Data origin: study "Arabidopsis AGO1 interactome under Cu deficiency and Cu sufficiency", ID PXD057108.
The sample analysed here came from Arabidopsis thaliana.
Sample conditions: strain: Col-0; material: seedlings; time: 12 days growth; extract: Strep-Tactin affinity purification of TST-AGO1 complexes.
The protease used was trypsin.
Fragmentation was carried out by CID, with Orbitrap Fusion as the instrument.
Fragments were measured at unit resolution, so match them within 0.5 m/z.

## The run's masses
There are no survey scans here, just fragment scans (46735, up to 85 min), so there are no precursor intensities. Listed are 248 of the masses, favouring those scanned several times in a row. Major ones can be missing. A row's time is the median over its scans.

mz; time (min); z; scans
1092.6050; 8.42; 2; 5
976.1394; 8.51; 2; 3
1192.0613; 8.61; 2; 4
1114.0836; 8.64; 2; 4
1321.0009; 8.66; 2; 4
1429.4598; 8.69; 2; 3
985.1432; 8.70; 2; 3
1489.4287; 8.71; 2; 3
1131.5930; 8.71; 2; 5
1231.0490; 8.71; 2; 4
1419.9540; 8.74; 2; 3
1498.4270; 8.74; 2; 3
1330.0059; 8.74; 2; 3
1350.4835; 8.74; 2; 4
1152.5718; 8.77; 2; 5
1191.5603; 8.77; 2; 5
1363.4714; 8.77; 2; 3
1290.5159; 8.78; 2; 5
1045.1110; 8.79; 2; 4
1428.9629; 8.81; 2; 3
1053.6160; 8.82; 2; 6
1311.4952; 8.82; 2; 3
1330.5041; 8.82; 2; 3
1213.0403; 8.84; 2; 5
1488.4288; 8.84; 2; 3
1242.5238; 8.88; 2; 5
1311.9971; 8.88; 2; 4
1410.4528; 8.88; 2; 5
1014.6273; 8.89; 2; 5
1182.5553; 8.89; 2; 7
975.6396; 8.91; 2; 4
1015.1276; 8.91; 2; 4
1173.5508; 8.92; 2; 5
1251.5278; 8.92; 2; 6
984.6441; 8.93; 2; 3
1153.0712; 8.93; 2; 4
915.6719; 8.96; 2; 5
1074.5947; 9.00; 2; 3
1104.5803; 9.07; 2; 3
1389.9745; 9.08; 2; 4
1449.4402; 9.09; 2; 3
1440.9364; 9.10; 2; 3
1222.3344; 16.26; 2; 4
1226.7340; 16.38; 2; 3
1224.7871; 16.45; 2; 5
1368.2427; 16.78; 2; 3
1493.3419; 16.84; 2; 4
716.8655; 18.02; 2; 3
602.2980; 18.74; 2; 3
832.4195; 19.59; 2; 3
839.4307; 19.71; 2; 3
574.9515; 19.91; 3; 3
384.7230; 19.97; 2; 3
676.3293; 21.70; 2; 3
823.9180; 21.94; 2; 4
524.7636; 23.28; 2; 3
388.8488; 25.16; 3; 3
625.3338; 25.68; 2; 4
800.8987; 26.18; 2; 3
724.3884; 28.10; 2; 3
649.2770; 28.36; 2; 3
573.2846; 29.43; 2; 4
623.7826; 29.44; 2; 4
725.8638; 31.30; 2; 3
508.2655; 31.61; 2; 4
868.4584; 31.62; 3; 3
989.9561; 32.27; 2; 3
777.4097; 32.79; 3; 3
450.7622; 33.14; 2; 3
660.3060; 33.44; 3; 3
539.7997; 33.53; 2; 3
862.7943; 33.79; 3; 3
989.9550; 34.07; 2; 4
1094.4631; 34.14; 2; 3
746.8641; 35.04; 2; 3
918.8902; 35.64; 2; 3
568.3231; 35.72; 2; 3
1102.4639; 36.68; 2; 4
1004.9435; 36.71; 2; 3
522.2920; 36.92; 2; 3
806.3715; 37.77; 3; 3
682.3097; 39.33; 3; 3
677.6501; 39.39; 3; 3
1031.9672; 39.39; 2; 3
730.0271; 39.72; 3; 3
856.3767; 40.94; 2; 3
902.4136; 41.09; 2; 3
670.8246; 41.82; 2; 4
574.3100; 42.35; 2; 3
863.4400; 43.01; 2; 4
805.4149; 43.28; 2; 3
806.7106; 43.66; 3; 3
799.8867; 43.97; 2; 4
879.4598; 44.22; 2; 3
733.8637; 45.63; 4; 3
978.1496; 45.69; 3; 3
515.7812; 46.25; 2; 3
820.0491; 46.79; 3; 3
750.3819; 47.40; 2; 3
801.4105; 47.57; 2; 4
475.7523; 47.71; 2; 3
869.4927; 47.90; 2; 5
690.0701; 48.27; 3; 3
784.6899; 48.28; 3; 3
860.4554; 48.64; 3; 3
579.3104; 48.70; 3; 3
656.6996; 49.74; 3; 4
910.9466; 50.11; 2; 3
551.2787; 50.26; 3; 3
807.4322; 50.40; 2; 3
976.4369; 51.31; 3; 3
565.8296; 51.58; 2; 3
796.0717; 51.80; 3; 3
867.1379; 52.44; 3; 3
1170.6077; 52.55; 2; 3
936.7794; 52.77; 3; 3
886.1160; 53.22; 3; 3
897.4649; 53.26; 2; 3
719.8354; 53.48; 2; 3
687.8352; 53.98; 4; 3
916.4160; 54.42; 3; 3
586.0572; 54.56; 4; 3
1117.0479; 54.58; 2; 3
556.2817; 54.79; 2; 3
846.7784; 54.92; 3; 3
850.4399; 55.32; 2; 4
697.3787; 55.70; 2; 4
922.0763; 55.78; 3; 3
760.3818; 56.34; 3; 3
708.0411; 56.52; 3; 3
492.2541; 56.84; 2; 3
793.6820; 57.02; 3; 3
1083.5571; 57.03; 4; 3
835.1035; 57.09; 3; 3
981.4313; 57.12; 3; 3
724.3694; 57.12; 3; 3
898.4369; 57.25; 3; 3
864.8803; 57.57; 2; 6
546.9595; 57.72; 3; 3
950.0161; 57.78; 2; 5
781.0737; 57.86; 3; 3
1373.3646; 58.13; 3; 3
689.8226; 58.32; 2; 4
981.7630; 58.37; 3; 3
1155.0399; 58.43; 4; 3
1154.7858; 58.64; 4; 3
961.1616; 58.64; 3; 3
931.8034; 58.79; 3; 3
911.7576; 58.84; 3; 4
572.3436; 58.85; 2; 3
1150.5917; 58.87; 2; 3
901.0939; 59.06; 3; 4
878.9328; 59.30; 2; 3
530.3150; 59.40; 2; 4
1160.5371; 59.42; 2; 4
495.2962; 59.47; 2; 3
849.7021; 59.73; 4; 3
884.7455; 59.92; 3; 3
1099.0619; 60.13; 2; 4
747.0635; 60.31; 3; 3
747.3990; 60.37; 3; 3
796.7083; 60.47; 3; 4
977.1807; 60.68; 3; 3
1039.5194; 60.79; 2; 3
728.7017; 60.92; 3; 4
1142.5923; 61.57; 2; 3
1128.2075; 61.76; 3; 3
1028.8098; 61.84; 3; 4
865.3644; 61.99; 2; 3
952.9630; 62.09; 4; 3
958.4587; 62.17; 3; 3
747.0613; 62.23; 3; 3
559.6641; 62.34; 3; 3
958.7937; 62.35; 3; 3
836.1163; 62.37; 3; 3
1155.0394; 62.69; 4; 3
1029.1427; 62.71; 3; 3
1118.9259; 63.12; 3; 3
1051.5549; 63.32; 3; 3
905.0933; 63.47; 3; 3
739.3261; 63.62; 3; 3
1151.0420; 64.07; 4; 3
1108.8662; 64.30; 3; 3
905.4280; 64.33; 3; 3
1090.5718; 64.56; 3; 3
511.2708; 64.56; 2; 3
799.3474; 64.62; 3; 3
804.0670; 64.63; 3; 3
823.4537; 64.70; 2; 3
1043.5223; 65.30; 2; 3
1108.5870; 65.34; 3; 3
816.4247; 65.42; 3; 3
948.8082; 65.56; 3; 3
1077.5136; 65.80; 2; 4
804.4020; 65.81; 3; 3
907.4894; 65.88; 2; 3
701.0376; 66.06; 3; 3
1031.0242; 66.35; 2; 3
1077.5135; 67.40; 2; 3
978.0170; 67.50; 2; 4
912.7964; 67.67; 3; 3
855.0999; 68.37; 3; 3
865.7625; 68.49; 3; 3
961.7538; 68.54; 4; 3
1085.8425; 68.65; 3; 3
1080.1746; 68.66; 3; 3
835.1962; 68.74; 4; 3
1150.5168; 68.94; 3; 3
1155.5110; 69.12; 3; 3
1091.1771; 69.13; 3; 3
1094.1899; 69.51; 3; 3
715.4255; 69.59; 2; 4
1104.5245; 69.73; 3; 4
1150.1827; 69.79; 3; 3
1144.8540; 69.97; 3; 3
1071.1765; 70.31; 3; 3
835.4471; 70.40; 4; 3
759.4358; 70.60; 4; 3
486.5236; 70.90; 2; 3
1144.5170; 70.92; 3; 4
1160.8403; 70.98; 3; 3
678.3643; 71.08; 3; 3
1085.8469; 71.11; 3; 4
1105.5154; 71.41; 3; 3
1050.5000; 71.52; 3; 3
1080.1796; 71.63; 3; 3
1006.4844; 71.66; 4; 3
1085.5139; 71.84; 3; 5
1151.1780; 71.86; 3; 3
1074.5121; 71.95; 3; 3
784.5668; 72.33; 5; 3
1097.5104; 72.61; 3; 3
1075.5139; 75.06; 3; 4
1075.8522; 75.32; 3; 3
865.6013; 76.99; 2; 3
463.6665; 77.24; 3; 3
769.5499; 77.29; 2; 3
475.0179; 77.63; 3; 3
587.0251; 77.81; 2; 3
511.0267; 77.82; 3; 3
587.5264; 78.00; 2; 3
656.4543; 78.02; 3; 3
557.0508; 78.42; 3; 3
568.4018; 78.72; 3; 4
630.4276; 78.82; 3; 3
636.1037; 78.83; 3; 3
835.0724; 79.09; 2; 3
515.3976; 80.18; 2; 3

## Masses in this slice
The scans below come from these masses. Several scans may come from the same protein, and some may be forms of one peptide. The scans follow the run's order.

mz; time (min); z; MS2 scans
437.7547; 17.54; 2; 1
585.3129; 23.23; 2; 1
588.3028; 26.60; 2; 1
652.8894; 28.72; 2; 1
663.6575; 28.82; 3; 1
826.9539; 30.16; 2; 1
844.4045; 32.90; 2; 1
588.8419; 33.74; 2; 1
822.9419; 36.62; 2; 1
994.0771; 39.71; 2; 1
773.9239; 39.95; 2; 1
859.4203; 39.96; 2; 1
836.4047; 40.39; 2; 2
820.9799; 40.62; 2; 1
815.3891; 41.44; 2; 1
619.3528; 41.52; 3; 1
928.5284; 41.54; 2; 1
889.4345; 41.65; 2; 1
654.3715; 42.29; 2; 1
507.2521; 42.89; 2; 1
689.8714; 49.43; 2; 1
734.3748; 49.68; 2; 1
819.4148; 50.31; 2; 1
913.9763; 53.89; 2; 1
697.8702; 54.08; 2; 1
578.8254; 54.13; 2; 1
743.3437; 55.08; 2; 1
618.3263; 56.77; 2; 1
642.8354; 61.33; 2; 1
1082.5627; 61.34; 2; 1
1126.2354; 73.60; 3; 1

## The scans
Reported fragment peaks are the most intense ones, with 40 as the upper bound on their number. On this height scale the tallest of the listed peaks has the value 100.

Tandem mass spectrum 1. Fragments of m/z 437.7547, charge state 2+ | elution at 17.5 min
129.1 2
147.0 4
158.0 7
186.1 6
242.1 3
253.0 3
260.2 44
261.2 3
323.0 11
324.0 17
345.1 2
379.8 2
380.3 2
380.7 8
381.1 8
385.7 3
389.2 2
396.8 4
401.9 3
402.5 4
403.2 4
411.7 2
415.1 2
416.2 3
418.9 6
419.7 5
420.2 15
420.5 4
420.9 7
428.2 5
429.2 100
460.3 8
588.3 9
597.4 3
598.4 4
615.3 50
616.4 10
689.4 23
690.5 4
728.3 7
Peak assignments: 129.1 (y1-H2O), 147.0 (y1), 158.0 (a2), 186.1 (b2), 242.1 (y2-H2O), 260.2 (y2), 381.1 (y7^2), 389.2 (y3), 415.1 (b4), 429.2 (parent-H2O^2), 460.3 (y4), 588.3 (y5), 615.3 (b6), 616.4 (b6 M+1), 689.4 (y6), 690.5 (y6 M+1), 728.3 (b7)
Suggested sequence: NATKAEIK [confident]

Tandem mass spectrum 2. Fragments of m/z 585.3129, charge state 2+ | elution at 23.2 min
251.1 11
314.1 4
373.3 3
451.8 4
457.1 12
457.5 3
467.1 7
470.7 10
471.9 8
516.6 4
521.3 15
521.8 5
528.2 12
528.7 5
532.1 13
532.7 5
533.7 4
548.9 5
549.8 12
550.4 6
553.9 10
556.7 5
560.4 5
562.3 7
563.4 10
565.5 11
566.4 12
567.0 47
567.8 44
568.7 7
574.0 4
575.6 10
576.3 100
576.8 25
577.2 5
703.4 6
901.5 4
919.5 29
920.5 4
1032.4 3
Peak assignments: 251.1 (b2), 467.1 (b4), 562.3 (b5-H2O), 576.3 (parent-H2O^2), 703.4 (y6), 901.5 (y8-H2O), 919.5 (y8), 920.5 (y8 M+1), 1032.4 (y9)
Suggested sequence: HLTDLKEEGK [fairly confident]

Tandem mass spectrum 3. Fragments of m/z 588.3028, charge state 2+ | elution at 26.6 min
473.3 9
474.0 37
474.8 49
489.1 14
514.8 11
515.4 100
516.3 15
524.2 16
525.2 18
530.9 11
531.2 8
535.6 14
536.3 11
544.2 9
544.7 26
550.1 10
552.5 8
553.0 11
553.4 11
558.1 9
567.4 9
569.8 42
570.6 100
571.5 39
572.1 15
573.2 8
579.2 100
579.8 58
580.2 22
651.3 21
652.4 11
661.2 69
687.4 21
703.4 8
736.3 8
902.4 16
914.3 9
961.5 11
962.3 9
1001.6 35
Peak assignments: 489.1 (b4), 515.4 (y4), 516.3 (y4 M+1), 544.7 (y9^2), 579.2 (parent-H2O^2), 661.2 (b6), 687.4 (y6), 902.4 (b8), 1001.6 (b9)
Suggested sequence: SNMRGDQLVR [confident]

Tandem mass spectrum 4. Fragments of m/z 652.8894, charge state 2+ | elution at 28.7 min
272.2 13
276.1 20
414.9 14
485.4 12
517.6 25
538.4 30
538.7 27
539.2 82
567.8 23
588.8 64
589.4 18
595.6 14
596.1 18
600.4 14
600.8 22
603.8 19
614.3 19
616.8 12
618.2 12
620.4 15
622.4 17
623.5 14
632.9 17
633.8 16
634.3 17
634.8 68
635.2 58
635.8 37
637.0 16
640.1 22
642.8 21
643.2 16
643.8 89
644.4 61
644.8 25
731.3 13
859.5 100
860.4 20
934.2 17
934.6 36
Peak assignments: 567.8 (y10^2), 643.8 (parent-H2O^2), 731.3 (b7), 859.5 (y8), 860.4 (y8 M+1)
Suggested sequence: VAFKPTSTIGRK [fairly confident]

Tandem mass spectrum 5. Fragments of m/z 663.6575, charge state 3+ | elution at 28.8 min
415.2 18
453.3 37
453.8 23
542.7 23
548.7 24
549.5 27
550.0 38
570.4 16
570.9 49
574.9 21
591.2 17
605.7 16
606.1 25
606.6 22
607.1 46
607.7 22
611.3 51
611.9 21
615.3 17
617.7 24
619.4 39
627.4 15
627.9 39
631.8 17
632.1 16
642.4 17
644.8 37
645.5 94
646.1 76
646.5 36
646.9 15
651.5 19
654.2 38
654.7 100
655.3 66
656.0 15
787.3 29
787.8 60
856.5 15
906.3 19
Peak assignments: 415.2 (b3), 453.3 (y8^2), 542.7 (b9^2), 574.9 (y10^2), 591.2 (b10^2), 619.4 (b11^2), 627.4 (b5), 631.8 (y11^2), 654.7 (b12^2), 787.8 (y14^2)
Suggested sequence: NYHPDVNKDPGAEEKFK as its M+1 isotope [confident]

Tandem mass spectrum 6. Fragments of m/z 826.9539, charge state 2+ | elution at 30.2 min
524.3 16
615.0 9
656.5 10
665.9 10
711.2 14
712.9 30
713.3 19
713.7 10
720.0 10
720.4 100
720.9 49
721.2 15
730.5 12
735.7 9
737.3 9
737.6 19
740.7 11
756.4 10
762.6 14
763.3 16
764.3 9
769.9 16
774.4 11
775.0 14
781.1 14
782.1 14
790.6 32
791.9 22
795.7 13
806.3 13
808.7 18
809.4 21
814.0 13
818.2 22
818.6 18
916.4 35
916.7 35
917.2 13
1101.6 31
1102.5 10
Peak assignments: 524.3 (a5), 720.4 (y15^2 or b7-NH3), 737.6 (b7), 818.2 (parent-H2O^2), 916.7 (y10), 1101.6 (y12), 1102.5 (y12 M+1)
Suggested sequence: NVPLKNAPPVSASGSSK [fairly confident]

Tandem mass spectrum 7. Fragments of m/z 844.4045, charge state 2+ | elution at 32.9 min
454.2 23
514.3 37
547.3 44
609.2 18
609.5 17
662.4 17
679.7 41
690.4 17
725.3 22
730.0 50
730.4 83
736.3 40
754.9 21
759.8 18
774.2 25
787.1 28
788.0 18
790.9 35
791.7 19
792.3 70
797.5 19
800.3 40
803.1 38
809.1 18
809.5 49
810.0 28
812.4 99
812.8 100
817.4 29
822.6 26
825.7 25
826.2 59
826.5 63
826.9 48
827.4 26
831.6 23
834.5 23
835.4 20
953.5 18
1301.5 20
Peak assignments: 454.2 (y4), 679.7 (y14^2), 725.3 (y7), 736.3 (y15^2), 1301.5 (y13)
Suggested sequence: SEIGSGPTSM[Oxidation]VGDIHGK [fairly confident]

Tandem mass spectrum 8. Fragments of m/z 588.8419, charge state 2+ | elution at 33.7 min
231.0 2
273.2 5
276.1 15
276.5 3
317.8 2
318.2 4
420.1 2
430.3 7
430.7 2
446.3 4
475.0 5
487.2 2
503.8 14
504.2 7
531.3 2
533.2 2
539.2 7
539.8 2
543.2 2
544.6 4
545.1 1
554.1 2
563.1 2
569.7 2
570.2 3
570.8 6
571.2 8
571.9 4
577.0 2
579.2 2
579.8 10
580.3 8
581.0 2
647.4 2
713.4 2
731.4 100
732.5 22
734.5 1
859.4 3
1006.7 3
Peak assignments: 317.8 (y6^2), 318.2 (b3), 430.3 (y8^2), 503.8 (y9^2), 533.2 (y5), 579.8 (parent-H2O^2), 731.4 (y7), 732.5 (y7 M+1), 859.4 (y8), 1006.7 (y9)
Suggested sequence: VAFKPTSTIGR [confident]

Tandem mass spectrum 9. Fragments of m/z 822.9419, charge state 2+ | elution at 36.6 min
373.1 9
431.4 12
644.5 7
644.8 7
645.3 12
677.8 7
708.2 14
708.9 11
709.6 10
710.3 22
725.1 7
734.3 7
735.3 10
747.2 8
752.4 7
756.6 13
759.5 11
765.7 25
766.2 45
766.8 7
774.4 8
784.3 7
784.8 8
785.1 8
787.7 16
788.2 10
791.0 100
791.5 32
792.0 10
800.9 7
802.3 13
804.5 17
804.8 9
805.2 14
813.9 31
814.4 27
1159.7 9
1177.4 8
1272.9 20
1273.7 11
Peak assignments: 431.4 (y4), 644.5 (y11-H2O^2), 710.3 (b6 or y12^2), 766.2 (y13^2), 813.9 (parent-H2O^2), 1177.4 (y10)
Suggested sequence: LLIQNQDEM[Oxidation]LKAGR [tentative] or LLIQNQDEM[Oxidation]IKAGR [tentative]
Leucine and isoleucine cannot be told apart here.

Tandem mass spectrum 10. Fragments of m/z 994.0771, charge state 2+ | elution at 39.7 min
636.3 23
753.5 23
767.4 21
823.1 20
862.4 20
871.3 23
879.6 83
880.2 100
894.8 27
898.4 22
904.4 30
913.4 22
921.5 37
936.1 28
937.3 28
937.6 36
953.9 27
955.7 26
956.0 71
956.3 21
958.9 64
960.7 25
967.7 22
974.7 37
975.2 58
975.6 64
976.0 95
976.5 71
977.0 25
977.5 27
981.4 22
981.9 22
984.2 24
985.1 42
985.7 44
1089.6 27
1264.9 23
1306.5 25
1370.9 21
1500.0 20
Peak assignments: 753.5 (y14^2), 879.6 (b9), 898.4 (y8), 976.5 (b10), 985.1 (parent-H2O^2), 1089.6 (b11), 1264.9 (y11), 1370.9 (b14)
Suggested sequence: GPNVNAAVRPLPALKENVK [fairly confident]

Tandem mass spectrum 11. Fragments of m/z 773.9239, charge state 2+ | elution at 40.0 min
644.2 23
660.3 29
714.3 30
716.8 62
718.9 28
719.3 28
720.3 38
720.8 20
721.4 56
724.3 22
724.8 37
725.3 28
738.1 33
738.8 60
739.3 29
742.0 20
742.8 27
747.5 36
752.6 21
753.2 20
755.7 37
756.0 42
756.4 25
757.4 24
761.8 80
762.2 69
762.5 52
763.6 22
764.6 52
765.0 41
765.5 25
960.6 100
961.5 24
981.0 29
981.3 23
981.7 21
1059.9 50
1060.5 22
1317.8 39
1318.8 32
Peak assignments: 644.2 (b7), 747.5 (y6), 765.0 (parent-H2O^2), 960.6 (y9), 961.5 (y9 M+1), 1059.9 (y10), 1317.8 (y13), 1318.8 (y13 M+1)
Suggested sequence: TKGNSVGGVVTC[Carbamidomethyl]IVR [fairly confident]

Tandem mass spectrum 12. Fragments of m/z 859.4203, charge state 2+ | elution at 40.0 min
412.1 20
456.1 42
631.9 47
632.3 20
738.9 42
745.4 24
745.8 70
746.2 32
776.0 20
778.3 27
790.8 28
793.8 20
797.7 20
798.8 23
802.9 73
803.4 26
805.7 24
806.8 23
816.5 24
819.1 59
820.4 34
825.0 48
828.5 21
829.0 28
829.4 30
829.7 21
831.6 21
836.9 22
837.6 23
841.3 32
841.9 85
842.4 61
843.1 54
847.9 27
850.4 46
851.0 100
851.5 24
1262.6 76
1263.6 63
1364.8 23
Peak assignments: 456.1 (b4), 631.9 (y12^2), 738.9 (y14^2), 793.8 (y15-H2O^2), 802.9 (y15^2), 819.1 (y7), 850.4 (parent-H2O^2), 1262.6 (y12), 1263.6 (y12 M+1)
Suggested sequence: LQLTPATSSPPC[Carbamidomethyl]SAC[Carbamidomethyl]K [tentative]

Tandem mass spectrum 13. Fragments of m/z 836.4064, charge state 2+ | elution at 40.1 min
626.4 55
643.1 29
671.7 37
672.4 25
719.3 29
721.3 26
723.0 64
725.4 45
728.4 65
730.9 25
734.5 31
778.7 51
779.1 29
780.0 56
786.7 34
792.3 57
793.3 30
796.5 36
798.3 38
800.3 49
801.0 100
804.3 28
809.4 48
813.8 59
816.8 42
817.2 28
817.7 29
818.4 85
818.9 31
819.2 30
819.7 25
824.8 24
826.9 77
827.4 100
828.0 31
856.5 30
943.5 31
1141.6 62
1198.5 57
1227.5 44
Peak assignments: 626.4 (y6), 725.4 (y7), 728.4 (y15^2), 827.4 (parent-H2O^2), 856.5 (y8), 943.5 (y9), 1141.6 (y11), 1198.5 (y12)
Suggested sequence: SEIGSGPTSMVGDIHGK [confident]

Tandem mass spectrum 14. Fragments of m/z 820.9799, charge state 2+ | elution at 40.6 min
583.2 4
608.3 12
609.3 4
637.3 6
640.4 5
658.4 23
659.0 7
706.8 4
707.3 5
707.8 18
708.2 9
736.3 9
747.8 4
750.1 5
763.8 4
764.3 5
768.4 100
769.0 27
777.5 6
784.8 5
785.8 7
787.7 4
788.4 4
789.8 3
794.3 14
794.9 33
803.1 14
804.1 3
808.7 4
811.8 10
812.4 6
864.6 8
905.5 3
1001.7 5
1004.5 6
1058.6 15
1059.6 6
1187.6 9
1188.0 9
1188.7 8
Peak assignments: 583.2 (b5), 637.3 (y5), 640.4 (b6), 658.4 (y11^2), 707.8 (y12^2), 736.3 (y6), 777.5 (b7), 811.8 (parent-H2O^2), 864.6 (y7), 905.5 (b8), 1001.7 (y8), 1004.5 (b9), 1058.6 (y9), 1059.6 (y9 M+1), 1187.6 (y10)
Suggested sequence: ILVKEGHQVTLFTR [confident]

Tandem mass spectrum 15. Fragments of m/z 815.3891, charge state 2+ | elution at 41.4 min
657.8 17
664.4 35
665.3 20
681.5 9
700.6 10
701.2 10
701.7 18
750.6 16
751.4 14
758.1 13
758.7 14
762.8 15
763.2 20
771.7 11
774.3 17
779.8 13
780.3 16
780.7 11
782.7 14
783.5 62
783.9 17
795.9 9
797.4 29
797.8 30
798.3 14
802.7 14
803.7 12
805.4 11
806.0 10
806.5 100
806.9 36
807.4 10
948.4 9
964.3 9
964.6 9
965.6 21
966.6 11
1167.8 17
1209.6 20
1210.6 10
Peak assignments: 780.3 (b7), 806.5 (parent-H2O^2), 965.6 (y8), 966.6 (y8 M+1), 1167.8 (y10)
Suggested sequence: EADFTTDDM[Oxidation]ILSKK [fairly confident]

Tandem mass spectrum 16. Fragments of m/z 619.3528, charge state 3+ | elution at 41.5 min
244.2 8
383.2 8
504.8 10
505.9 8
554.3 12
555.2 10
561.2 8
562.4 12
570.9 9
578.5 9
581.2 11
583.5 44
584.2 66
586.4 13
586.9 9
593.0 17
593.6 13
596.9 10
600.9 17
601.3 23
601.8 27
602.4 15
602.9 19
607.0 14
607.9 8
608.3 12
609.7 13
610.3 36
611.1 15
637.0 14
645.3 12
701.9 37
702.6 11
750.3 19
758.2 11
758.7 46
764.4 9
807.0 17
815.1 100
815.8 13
Peak assignments: 581.2 (y10^2), 645.3 (y11^2), 701.9 (y12^2), 758.7 (y13^2), 815.1 (y14^2)
Suggested sequence: VKLLIQNQDEMLKAGR [tentative] or VKLLIQNQDEMIKAGR [tentative]
Leucine and isoleucine cannot be told apart here.

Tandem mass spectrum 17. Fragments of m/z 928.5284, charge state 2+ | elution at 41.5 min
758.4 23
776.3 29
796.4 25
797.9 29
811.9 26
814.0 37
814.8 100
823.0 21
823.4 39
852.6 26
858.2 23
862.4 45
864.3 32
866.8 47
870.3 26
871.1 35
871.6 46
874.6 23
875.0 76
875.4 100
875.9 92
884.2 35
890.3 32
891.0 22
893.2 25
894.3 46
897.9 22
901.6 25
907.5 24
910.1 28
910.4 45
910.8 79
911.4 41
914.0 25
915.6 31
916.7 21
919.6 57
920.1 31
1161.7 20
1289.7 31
Peak assignments: 758.4 (y13^2), 1161.7 (y10), 1289.7 (y11)
Suggested sequence: VKLLIQNQDEMLKAGR [tentative] or VKLLIQNQDEMIKAGR [tentative]
Leucine and isoleucine cannot be told apart here.

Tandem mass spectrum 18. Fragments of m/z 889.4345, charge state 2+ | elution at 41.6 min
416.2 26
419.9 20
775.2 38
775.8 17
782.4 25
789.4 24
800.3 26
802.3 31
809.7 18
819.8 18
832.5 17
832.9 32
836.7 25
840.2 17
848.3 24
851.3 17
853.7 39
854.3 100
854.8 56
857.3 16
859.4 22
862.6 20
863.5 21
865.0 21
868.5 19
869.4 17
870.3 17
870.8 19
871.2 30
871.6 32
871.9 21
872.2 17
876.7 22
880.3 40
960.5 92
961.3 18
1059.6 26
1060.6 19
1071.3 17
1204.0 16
Peak assignments: 416.2 (y3), 800.3 (b8-H2O), 802.3 (y7), 880.3 (parent-H2O^2), 960.5 (y9), 1059.6 (y10), 1060.6 (y10 M+1)
Suggested sequence: SQEETGSVSADSALIQR [fairly confident]

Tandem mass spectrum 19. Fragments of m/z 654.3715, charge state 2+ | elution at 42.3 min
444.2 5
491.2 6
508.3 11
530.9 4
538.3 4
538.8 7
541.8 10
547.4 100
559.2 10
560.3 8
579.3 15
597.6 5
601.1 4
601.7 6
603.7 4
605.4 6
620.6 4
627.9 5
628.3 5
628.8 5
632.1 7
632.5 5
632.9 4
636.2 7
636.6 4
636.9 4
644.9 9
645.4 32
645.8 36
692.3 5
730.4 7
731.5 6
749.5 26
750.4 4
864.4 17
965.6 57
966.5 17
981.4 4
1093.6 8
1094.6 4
Peak assignments: 444.2 (b4), 491.2 (y4-NH3), 508.3 (y4), 547.4 (y10^2), 559.2 (b5), 579.3 (y5), 645.8 (parent-H2O^2), 692.3 (y6), 749.5 (y7), 750.4 (y7 M+1), 864.4 (y8), 965.6 (y9), 966.5 (y9 M+1), 1093.6 (y10), 1094.6 (y10 M+1)
Suggested sequence: TLKTDGIAGLYR [confident]

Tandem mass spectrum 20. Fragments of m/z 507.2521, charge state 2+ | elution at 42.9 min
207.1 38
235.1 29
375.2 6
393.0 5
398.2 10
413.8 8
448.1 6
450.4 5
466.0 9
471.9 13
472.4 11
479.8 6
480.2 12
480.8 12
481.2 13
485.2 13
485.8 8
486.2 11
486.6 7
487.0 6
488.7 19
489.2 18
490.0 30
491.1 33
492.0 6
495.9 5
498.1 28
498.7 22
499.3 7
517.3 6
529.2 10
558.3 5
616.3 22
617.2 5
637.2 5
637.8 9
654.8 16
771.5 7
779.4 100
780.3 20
Peak assignments: 207.1 (a2), 235.1 (b2), 398.2 (b3), 485.2 (b4), 498.1 (parent-H2O^2), 529.2 (y5), 616.3 (y6), 617.2 (y6 M+1), 779.4 (y7), 780.3 (y7 M+1)
Suggested sequence: SFYSPDIGK [fairly confident]

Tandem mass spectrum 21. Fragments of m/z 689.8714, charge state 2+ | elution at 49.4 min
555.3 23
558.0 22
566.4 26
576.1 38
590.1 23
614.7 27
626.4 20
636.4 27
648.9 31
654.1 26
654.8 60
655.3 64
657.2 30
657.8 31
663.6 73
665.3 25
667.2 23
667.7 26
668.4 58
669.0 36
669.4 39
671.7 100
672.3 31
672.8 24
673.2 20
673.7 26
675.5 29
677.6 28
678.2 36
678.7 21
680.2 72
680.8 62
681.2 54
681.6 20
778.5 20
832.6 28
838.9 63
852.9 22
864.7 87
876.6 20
Peak assignments: 626.4 (b6), 680.8 (parent-H2O^2), 876.6 (b8)
Suggested sequence: GIVDQLYSEAKR [fairly confident]

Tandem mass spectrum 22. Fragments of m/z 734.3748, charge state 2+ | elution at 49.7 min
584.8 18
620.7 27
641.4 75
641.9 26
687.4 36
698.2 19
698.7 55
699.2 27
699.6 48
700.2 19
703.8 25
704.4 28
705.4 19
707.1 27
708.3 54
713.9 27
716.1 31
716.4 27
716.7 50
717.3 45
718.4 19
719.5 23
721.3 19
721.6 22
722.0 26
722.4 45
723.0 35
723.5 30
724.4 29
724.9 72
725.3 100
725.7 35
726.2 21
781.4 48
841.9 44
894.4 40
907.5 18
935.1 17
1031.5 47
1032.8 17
Peak assignments: 584.8 (y10^2), 641.4 (y11^2), 687.4 (b6), 725.3 (parent-H2O^2), 781.4 (y7), 894.4 (y8), 1031.5 (y9)
Suggested sequence: ADLHHLGMFLEGK [confident]

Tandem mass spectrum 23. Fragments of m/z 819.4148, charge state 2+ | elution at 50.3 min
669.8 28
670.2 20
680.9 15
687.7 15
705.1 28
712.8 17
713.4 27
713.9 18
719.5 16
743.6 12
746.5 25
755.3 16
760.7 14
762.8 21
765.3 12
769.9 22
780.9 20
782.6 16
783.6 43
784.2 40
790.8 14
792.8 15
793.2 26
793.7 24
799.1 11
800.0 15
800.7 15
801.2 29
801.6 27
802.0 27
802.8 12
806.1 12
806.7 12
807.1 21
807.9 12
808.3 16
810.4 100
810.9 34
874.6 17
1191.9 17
Peak assignments: 670.2 (y11^2), 719.5 (y12^2), 746.5 (y6), 755.3 (y13^2), 810.4 (parent-H2O^2), 874.6 (y7), 1191.9 (y10)
Suggested sequence: EAVFGMEKEIEISR [fairly confident]

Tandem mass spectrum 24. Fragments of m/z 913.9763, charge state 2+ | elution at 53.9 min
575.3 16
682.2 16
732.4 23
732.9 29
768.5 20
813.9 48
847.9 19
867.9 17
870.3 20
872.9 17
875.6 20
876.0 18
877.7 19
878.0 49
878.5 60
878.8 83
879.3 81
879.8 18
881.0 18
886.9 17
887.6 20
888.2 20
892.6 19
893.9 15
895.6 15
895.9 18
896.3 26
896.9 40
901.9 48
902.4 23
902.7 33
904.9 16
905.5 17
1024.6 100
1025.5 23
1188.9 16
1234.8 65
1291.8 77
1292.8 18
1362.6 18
Peak assignments: 575.3 (b6-H2O), 682.2 (y12^2), 732.4 (y13^2), 813.9 (y14^2), 904.9 (parent-H2O^2), 1024.6 (y8), 1025.5 (y8 M+1), 1234.8 (y10), 1291.8 (y11), 1292.8 (y11 M+1), 1362.6 (y12)
Suggested sequence: SLYTAGPLPFNSKEFR [fairly confident]

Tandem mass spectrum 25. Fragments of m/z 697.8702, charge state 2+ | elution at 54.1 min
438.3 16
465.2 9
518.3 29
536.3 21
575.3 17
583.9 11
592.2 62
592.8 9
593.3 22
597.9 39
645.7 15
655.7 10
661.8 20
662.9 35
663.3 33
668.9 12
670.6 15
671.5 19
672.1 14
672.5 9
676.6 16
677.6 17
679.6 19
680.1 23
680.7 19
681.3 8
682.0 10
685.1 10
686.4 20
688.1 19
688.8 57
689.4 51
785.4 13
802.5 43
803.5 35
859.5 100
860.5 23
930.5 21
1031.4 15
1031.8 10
Relative to scan 24, the neutral mass is about 432.21 Da lighter. Moved by the same mass, divided by the ion's charge: scan 24's y8 to 592.2 (y5 here), y10 to 802.5 (y7 here), y11 to 859.5 (y8 here), y12 to 930.5 (y9 here), y14^2 to 597.9 (y11^2 here).
Peak assignments: 465.2 (b4), 518.3 (b5-H2O), 536.3 (b5), 575.3 (b6-H2O or y5-NH3), 592.2 (y5), 597.9 (y11^2), 688.8 (parent-H2O^2), 785.4 (b8-H2O or y7-NH3), 802.5 (y7), 859.5 (y8), 860.5 (y8 M+1), 930.5 (y9)
Suggested sequence: SLYTAGPLPFNSK [confident]

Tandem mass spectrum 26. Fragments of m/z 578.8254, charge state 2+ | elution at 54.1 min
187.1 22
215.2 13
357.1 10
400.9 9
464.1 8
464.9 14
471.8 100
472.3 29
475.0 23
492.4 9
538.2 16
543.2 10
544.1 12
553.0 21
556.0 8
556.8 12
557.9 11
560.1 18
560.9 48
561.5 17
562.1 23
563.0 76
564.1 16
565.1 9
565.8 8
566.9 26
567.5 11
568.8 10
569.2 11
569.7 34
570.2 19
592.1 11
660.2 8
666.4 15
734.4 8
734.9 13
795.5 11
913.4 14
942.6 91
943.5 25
Peak assignments: 187.1 (a2), 215.2 (b2), 471.8 (y7^2), 538.2 (y4), 569.7 (parent-H2O^2), 666.4 (y5), 795.5 (y6), 913.4 (b7), 942.6 (y7), 943.5 (y7 M+1)
Suggested sequence: TIFEKFFPK [confident]

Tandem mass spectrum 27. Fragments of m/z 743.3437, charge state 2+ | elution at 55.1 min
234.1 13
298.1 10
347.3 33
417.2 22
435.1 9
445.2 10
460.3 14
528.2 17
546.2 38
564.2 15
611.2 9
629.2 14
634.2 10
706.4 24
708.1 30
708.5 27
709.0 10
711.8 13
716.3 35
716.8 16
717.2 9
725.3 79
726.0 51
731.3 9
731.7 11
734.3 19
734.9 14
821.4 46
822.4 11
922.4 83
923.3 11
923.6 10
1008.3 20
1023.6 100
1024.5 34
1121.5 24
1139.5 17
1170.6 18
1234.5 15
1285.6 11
Peak assignments: 234.1 (y2), 298.1 (b3-H2O), 347.3 (y3), 445.2 (b4-H2O), 460.3 (y4), 546.2 (b5-H2O), 564.2 (b5), 706.4 (y6), 734.3 (parent-H2O^2), 821.4 (y7), 822.4 (y7 M+1), 922.4 (y8), 923.3 (y8 M+1), 1008.3 (b9-H2O), 1023.6 (y9), 1024.5 (y9 M+1), 1121.5 (b10-H2O), 1139.5 (b10), 1170.6 (y10), 1234.5 (b11-H2O), 1285.6 (y11)
Suggested sequence: EADFTTDDMILSK [confident]

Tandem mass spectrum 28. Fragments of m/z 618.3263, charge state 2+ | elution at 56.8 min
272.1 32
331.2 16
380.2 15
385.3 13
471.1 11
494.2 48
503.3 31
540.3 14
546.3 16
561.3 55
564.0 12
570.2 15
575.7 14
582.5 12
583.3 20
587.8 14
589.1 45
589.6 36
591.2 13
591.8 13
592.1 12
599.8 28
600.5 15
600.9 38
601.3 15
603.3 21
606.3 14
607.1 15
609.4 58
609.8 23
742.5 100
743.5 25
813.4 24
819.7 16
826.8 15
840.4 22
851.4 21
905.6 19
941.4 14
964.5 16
Peak assignments: 272.1 (y2), 331.2 (b3), 385.3 (y3), 494.2 (b4), 591.2 (b5), 609.4 (parent-H2O^2), 742.5 (y6), 743.5 (y6 M+1), 851.4 (b7), 905.6 (y7), 964.5 (b8)
Suggested sequence: SNEYPLFIPR [confident]

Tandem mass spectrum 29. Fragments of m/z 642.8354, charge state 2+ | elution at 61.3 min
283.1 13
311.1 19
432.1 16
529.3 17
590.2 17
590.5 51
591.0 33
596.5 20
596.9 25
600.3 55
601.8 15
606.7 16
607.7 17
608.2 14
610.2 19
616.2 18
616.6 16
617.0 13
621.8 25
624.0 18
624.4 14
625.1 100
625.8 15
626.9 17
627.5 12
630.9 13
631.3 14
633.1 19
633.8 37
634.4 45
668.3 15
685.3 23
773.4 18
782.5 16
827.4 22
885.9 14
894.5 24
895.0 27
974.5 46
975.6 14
Peak assignments: 283.1 (a2), 311.1 (b2), 600.3 (y5), 633.8 (parent-H2O^2), 668.3 (b5-NH3), 685.3 (b5), 827.4 (y7), 974.5 (y8), 975.6 (y8 M+1)
Suggested sequence: FYFNLPEVQK [fairly confident]

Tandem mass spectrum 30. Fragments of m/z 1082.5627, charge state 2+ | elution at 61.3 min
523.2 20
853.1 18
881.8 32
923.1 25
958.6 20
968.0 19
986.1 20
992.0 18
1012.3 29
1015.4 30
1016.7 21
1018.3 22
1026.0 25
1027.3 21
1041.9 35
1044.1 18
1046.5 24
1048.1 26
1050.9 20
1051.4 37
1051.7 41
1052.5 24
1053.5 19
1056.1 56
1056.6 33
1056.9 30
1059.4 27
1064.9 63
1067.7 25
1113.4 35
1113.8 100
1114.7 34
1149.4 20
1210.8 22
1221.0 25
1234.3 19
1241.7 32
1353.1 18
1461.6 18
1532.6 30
Peak assignments: 1016.7 (y9), 1051.4 (b10), 1113.8 (y10), 1114.7 (y10 M+1), 1241.7 (y11), 1461.6 (y13), 1532.6 (y14)
Suggested sequence: AC[Carbamidomethyl]ASLEAGYQPPVTFVVVQK [fairly confident]

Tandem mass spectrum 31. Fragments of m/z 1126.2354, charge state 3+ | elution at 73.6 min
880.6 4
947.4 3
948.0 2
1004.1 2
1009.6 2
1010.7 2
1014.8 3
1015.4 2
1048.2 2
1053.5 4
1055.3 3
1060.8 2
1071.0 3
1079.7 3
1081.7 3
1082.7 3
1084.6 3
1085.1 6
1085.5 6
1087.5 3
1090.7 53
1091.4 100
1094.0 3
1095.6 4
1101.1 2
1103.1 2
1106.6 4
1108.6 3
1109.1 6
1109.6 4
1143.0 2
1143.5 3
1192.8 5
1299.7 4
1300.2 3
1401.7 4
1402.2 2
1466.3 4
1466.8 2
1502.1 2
Peak assignments: 880.6 (y8), 1004.1 (y18^2), 1009.6 (y9), 1010.7 (y9 M+1), 1090.7 (y10-H2O), 1091.4 (y30-H2O^3), 1108.6 (y10), 1192.8 (y21^2)
Suggested sequence: SSLSAEGFDVVYDINGREAEEVEPILEALPK [fairly confident]

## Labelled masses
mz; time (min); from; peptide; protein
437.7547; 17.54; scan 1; NATKAEIK; DJA6
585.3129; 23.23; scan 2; HLTDLKEEGK; hypothetical protein (A0A7G2EEC1)
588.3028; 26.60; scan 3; SNMRGDQLVR; DJA6
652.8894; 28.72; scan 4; VAFKPTSTIGRK; EMB1144
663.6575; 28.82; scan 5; NYHPDVNKDPGAEEKFK as its M+1 isotope; DJA6
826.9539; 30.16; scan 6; NVPLKNAPPVSASGSSK; Tetratricopeptide repeat (TPR)-like superfamily protein (A0A654F7W2)
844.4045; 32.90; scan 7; SEIGSGPTSM[Oxidation]VGDIHGK; Tetratricopeptide repeat (TPR)-like superfamily protein (A0A654F7W2)
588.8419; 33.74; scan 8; VAFKPTSTIGR; EMB1144
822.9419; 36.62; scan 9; LLIQNQDEM[Oxidation]LKAGR (I or L uncertain); AAC1 (or a close relative)
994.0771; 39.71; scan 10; GPNVNAAVRPLPALKENVK; AGO1
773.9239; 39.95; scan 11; TKGNSVGGVVTC[Carbamidomethyl]IVR; EMB1144
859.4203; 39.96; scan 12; LQLTPATSSPPC[Carbamidomethyl]SAC[Carbamidomethyl]K (only a guess); hypothetical protein (A0A7G2EEC1), if the peptide is right
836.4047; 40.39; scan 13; SEIGSGPTSMVGDIHGK; Tetratricopeptide repeat (TPR)-like superfamily protein (A0A654F7W2)
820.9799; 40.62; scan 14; ILVKEGHQVTLFTR; CSP41B
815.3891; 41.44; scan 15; EADFTTDDM[Oxidation]ILSKK; CSP41B
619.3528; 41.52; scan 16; VKLLIQNQDEMLKAGR (I or L uncertain); AAC1 (or a close relative)
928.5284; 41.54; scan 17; VKLLIQNQDEMLKAGR (I or L uncertain); AAC1 (or a close relative)
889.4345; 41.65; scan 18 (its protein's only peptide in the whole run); SQEETGSVSADSALIQR; TADA (rests on one peptide)
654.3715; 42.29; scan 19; TLKTDGIAGLYR; AAC1
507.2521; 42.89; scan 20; SFYSPDIGK; AGO1
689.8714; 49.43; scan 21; GIVDQLYSEAKR; LACS2
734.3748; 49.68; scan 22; ADLHHLGMFLEGK; AGO1
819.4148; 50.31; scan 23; EAVFGMEKEIEISR; DJA6
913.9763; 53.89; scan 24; SLYTAGPLPFNSKEFR; AGO1
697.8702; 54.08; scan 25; SLYTAGPLPFNSK; AGO1
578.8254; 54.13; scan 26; TIFEKFFPK; ASN2 (or a close relative)
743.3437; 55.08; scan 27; EADFTTDDMILSK; CSP41B
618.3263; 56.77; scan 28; SNEYPLFIPR; DNA-directed RNA polymerase II protein (A0A178UT43)
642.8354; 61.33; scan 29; FYFNLPEVQK; SCPL42
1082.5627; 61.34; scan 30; AC[Carbamidomethyl]ASLEAGYQPPVTFVVVQK; AGO1
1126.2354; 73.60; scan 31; SSLSAEGFDVVYDINGREAEEVEPILEALPK; CSP41B

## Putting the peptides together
- Scans 1, 3, 5 and 23: 4 peptides of Chaperone protein dnaJ A6, chloroplastic (DJA6, Q9SJZ7). These scans cover residues 96-103, 112-128, 207-220 and 399-408 of its 442 residues.
- Scans 4, 8 and 11: 3 peptides of Chorismate synthase, chloroplastic (EMB1144, P57720). These scans cover residues 254-268 and 351-362 of its 436 residues.
- Scans 6, 7 and 13: 2 peptides of Tetratricopeptide repeat (TPR)-like superfamily protein (At3g16760, A0A654F7W2). These scans cover residues 71-87 and 125-141 of its 475 residues.
- Scans 9, 16, 17 and 19: 3 peptides of ADP,ATP carrier protein 1, mitochondrial (AAC1, P31167). These scans cover residues 104-119 and 239-250 of its 381 residues. 2 of the peptides could also come from a close relative.
- Scans 10, 20, 22, 24, 25 and 30: 6 peptides of Protein argonaute 1 (AGO1, O04379). These scans cover residues 253-268, 297-309, 339-347, 867-886 and 1024-1042 of its 1048 residues.
- Scans 14, 15, 27 and 31: 4 peptides of Chloroplast stem-loop binding protein of 41 kDa b, chloroplastic (CSP41B, Q9SA52). These scans cover residues 72-85, 124-154 and 361-374 of its 378 residues.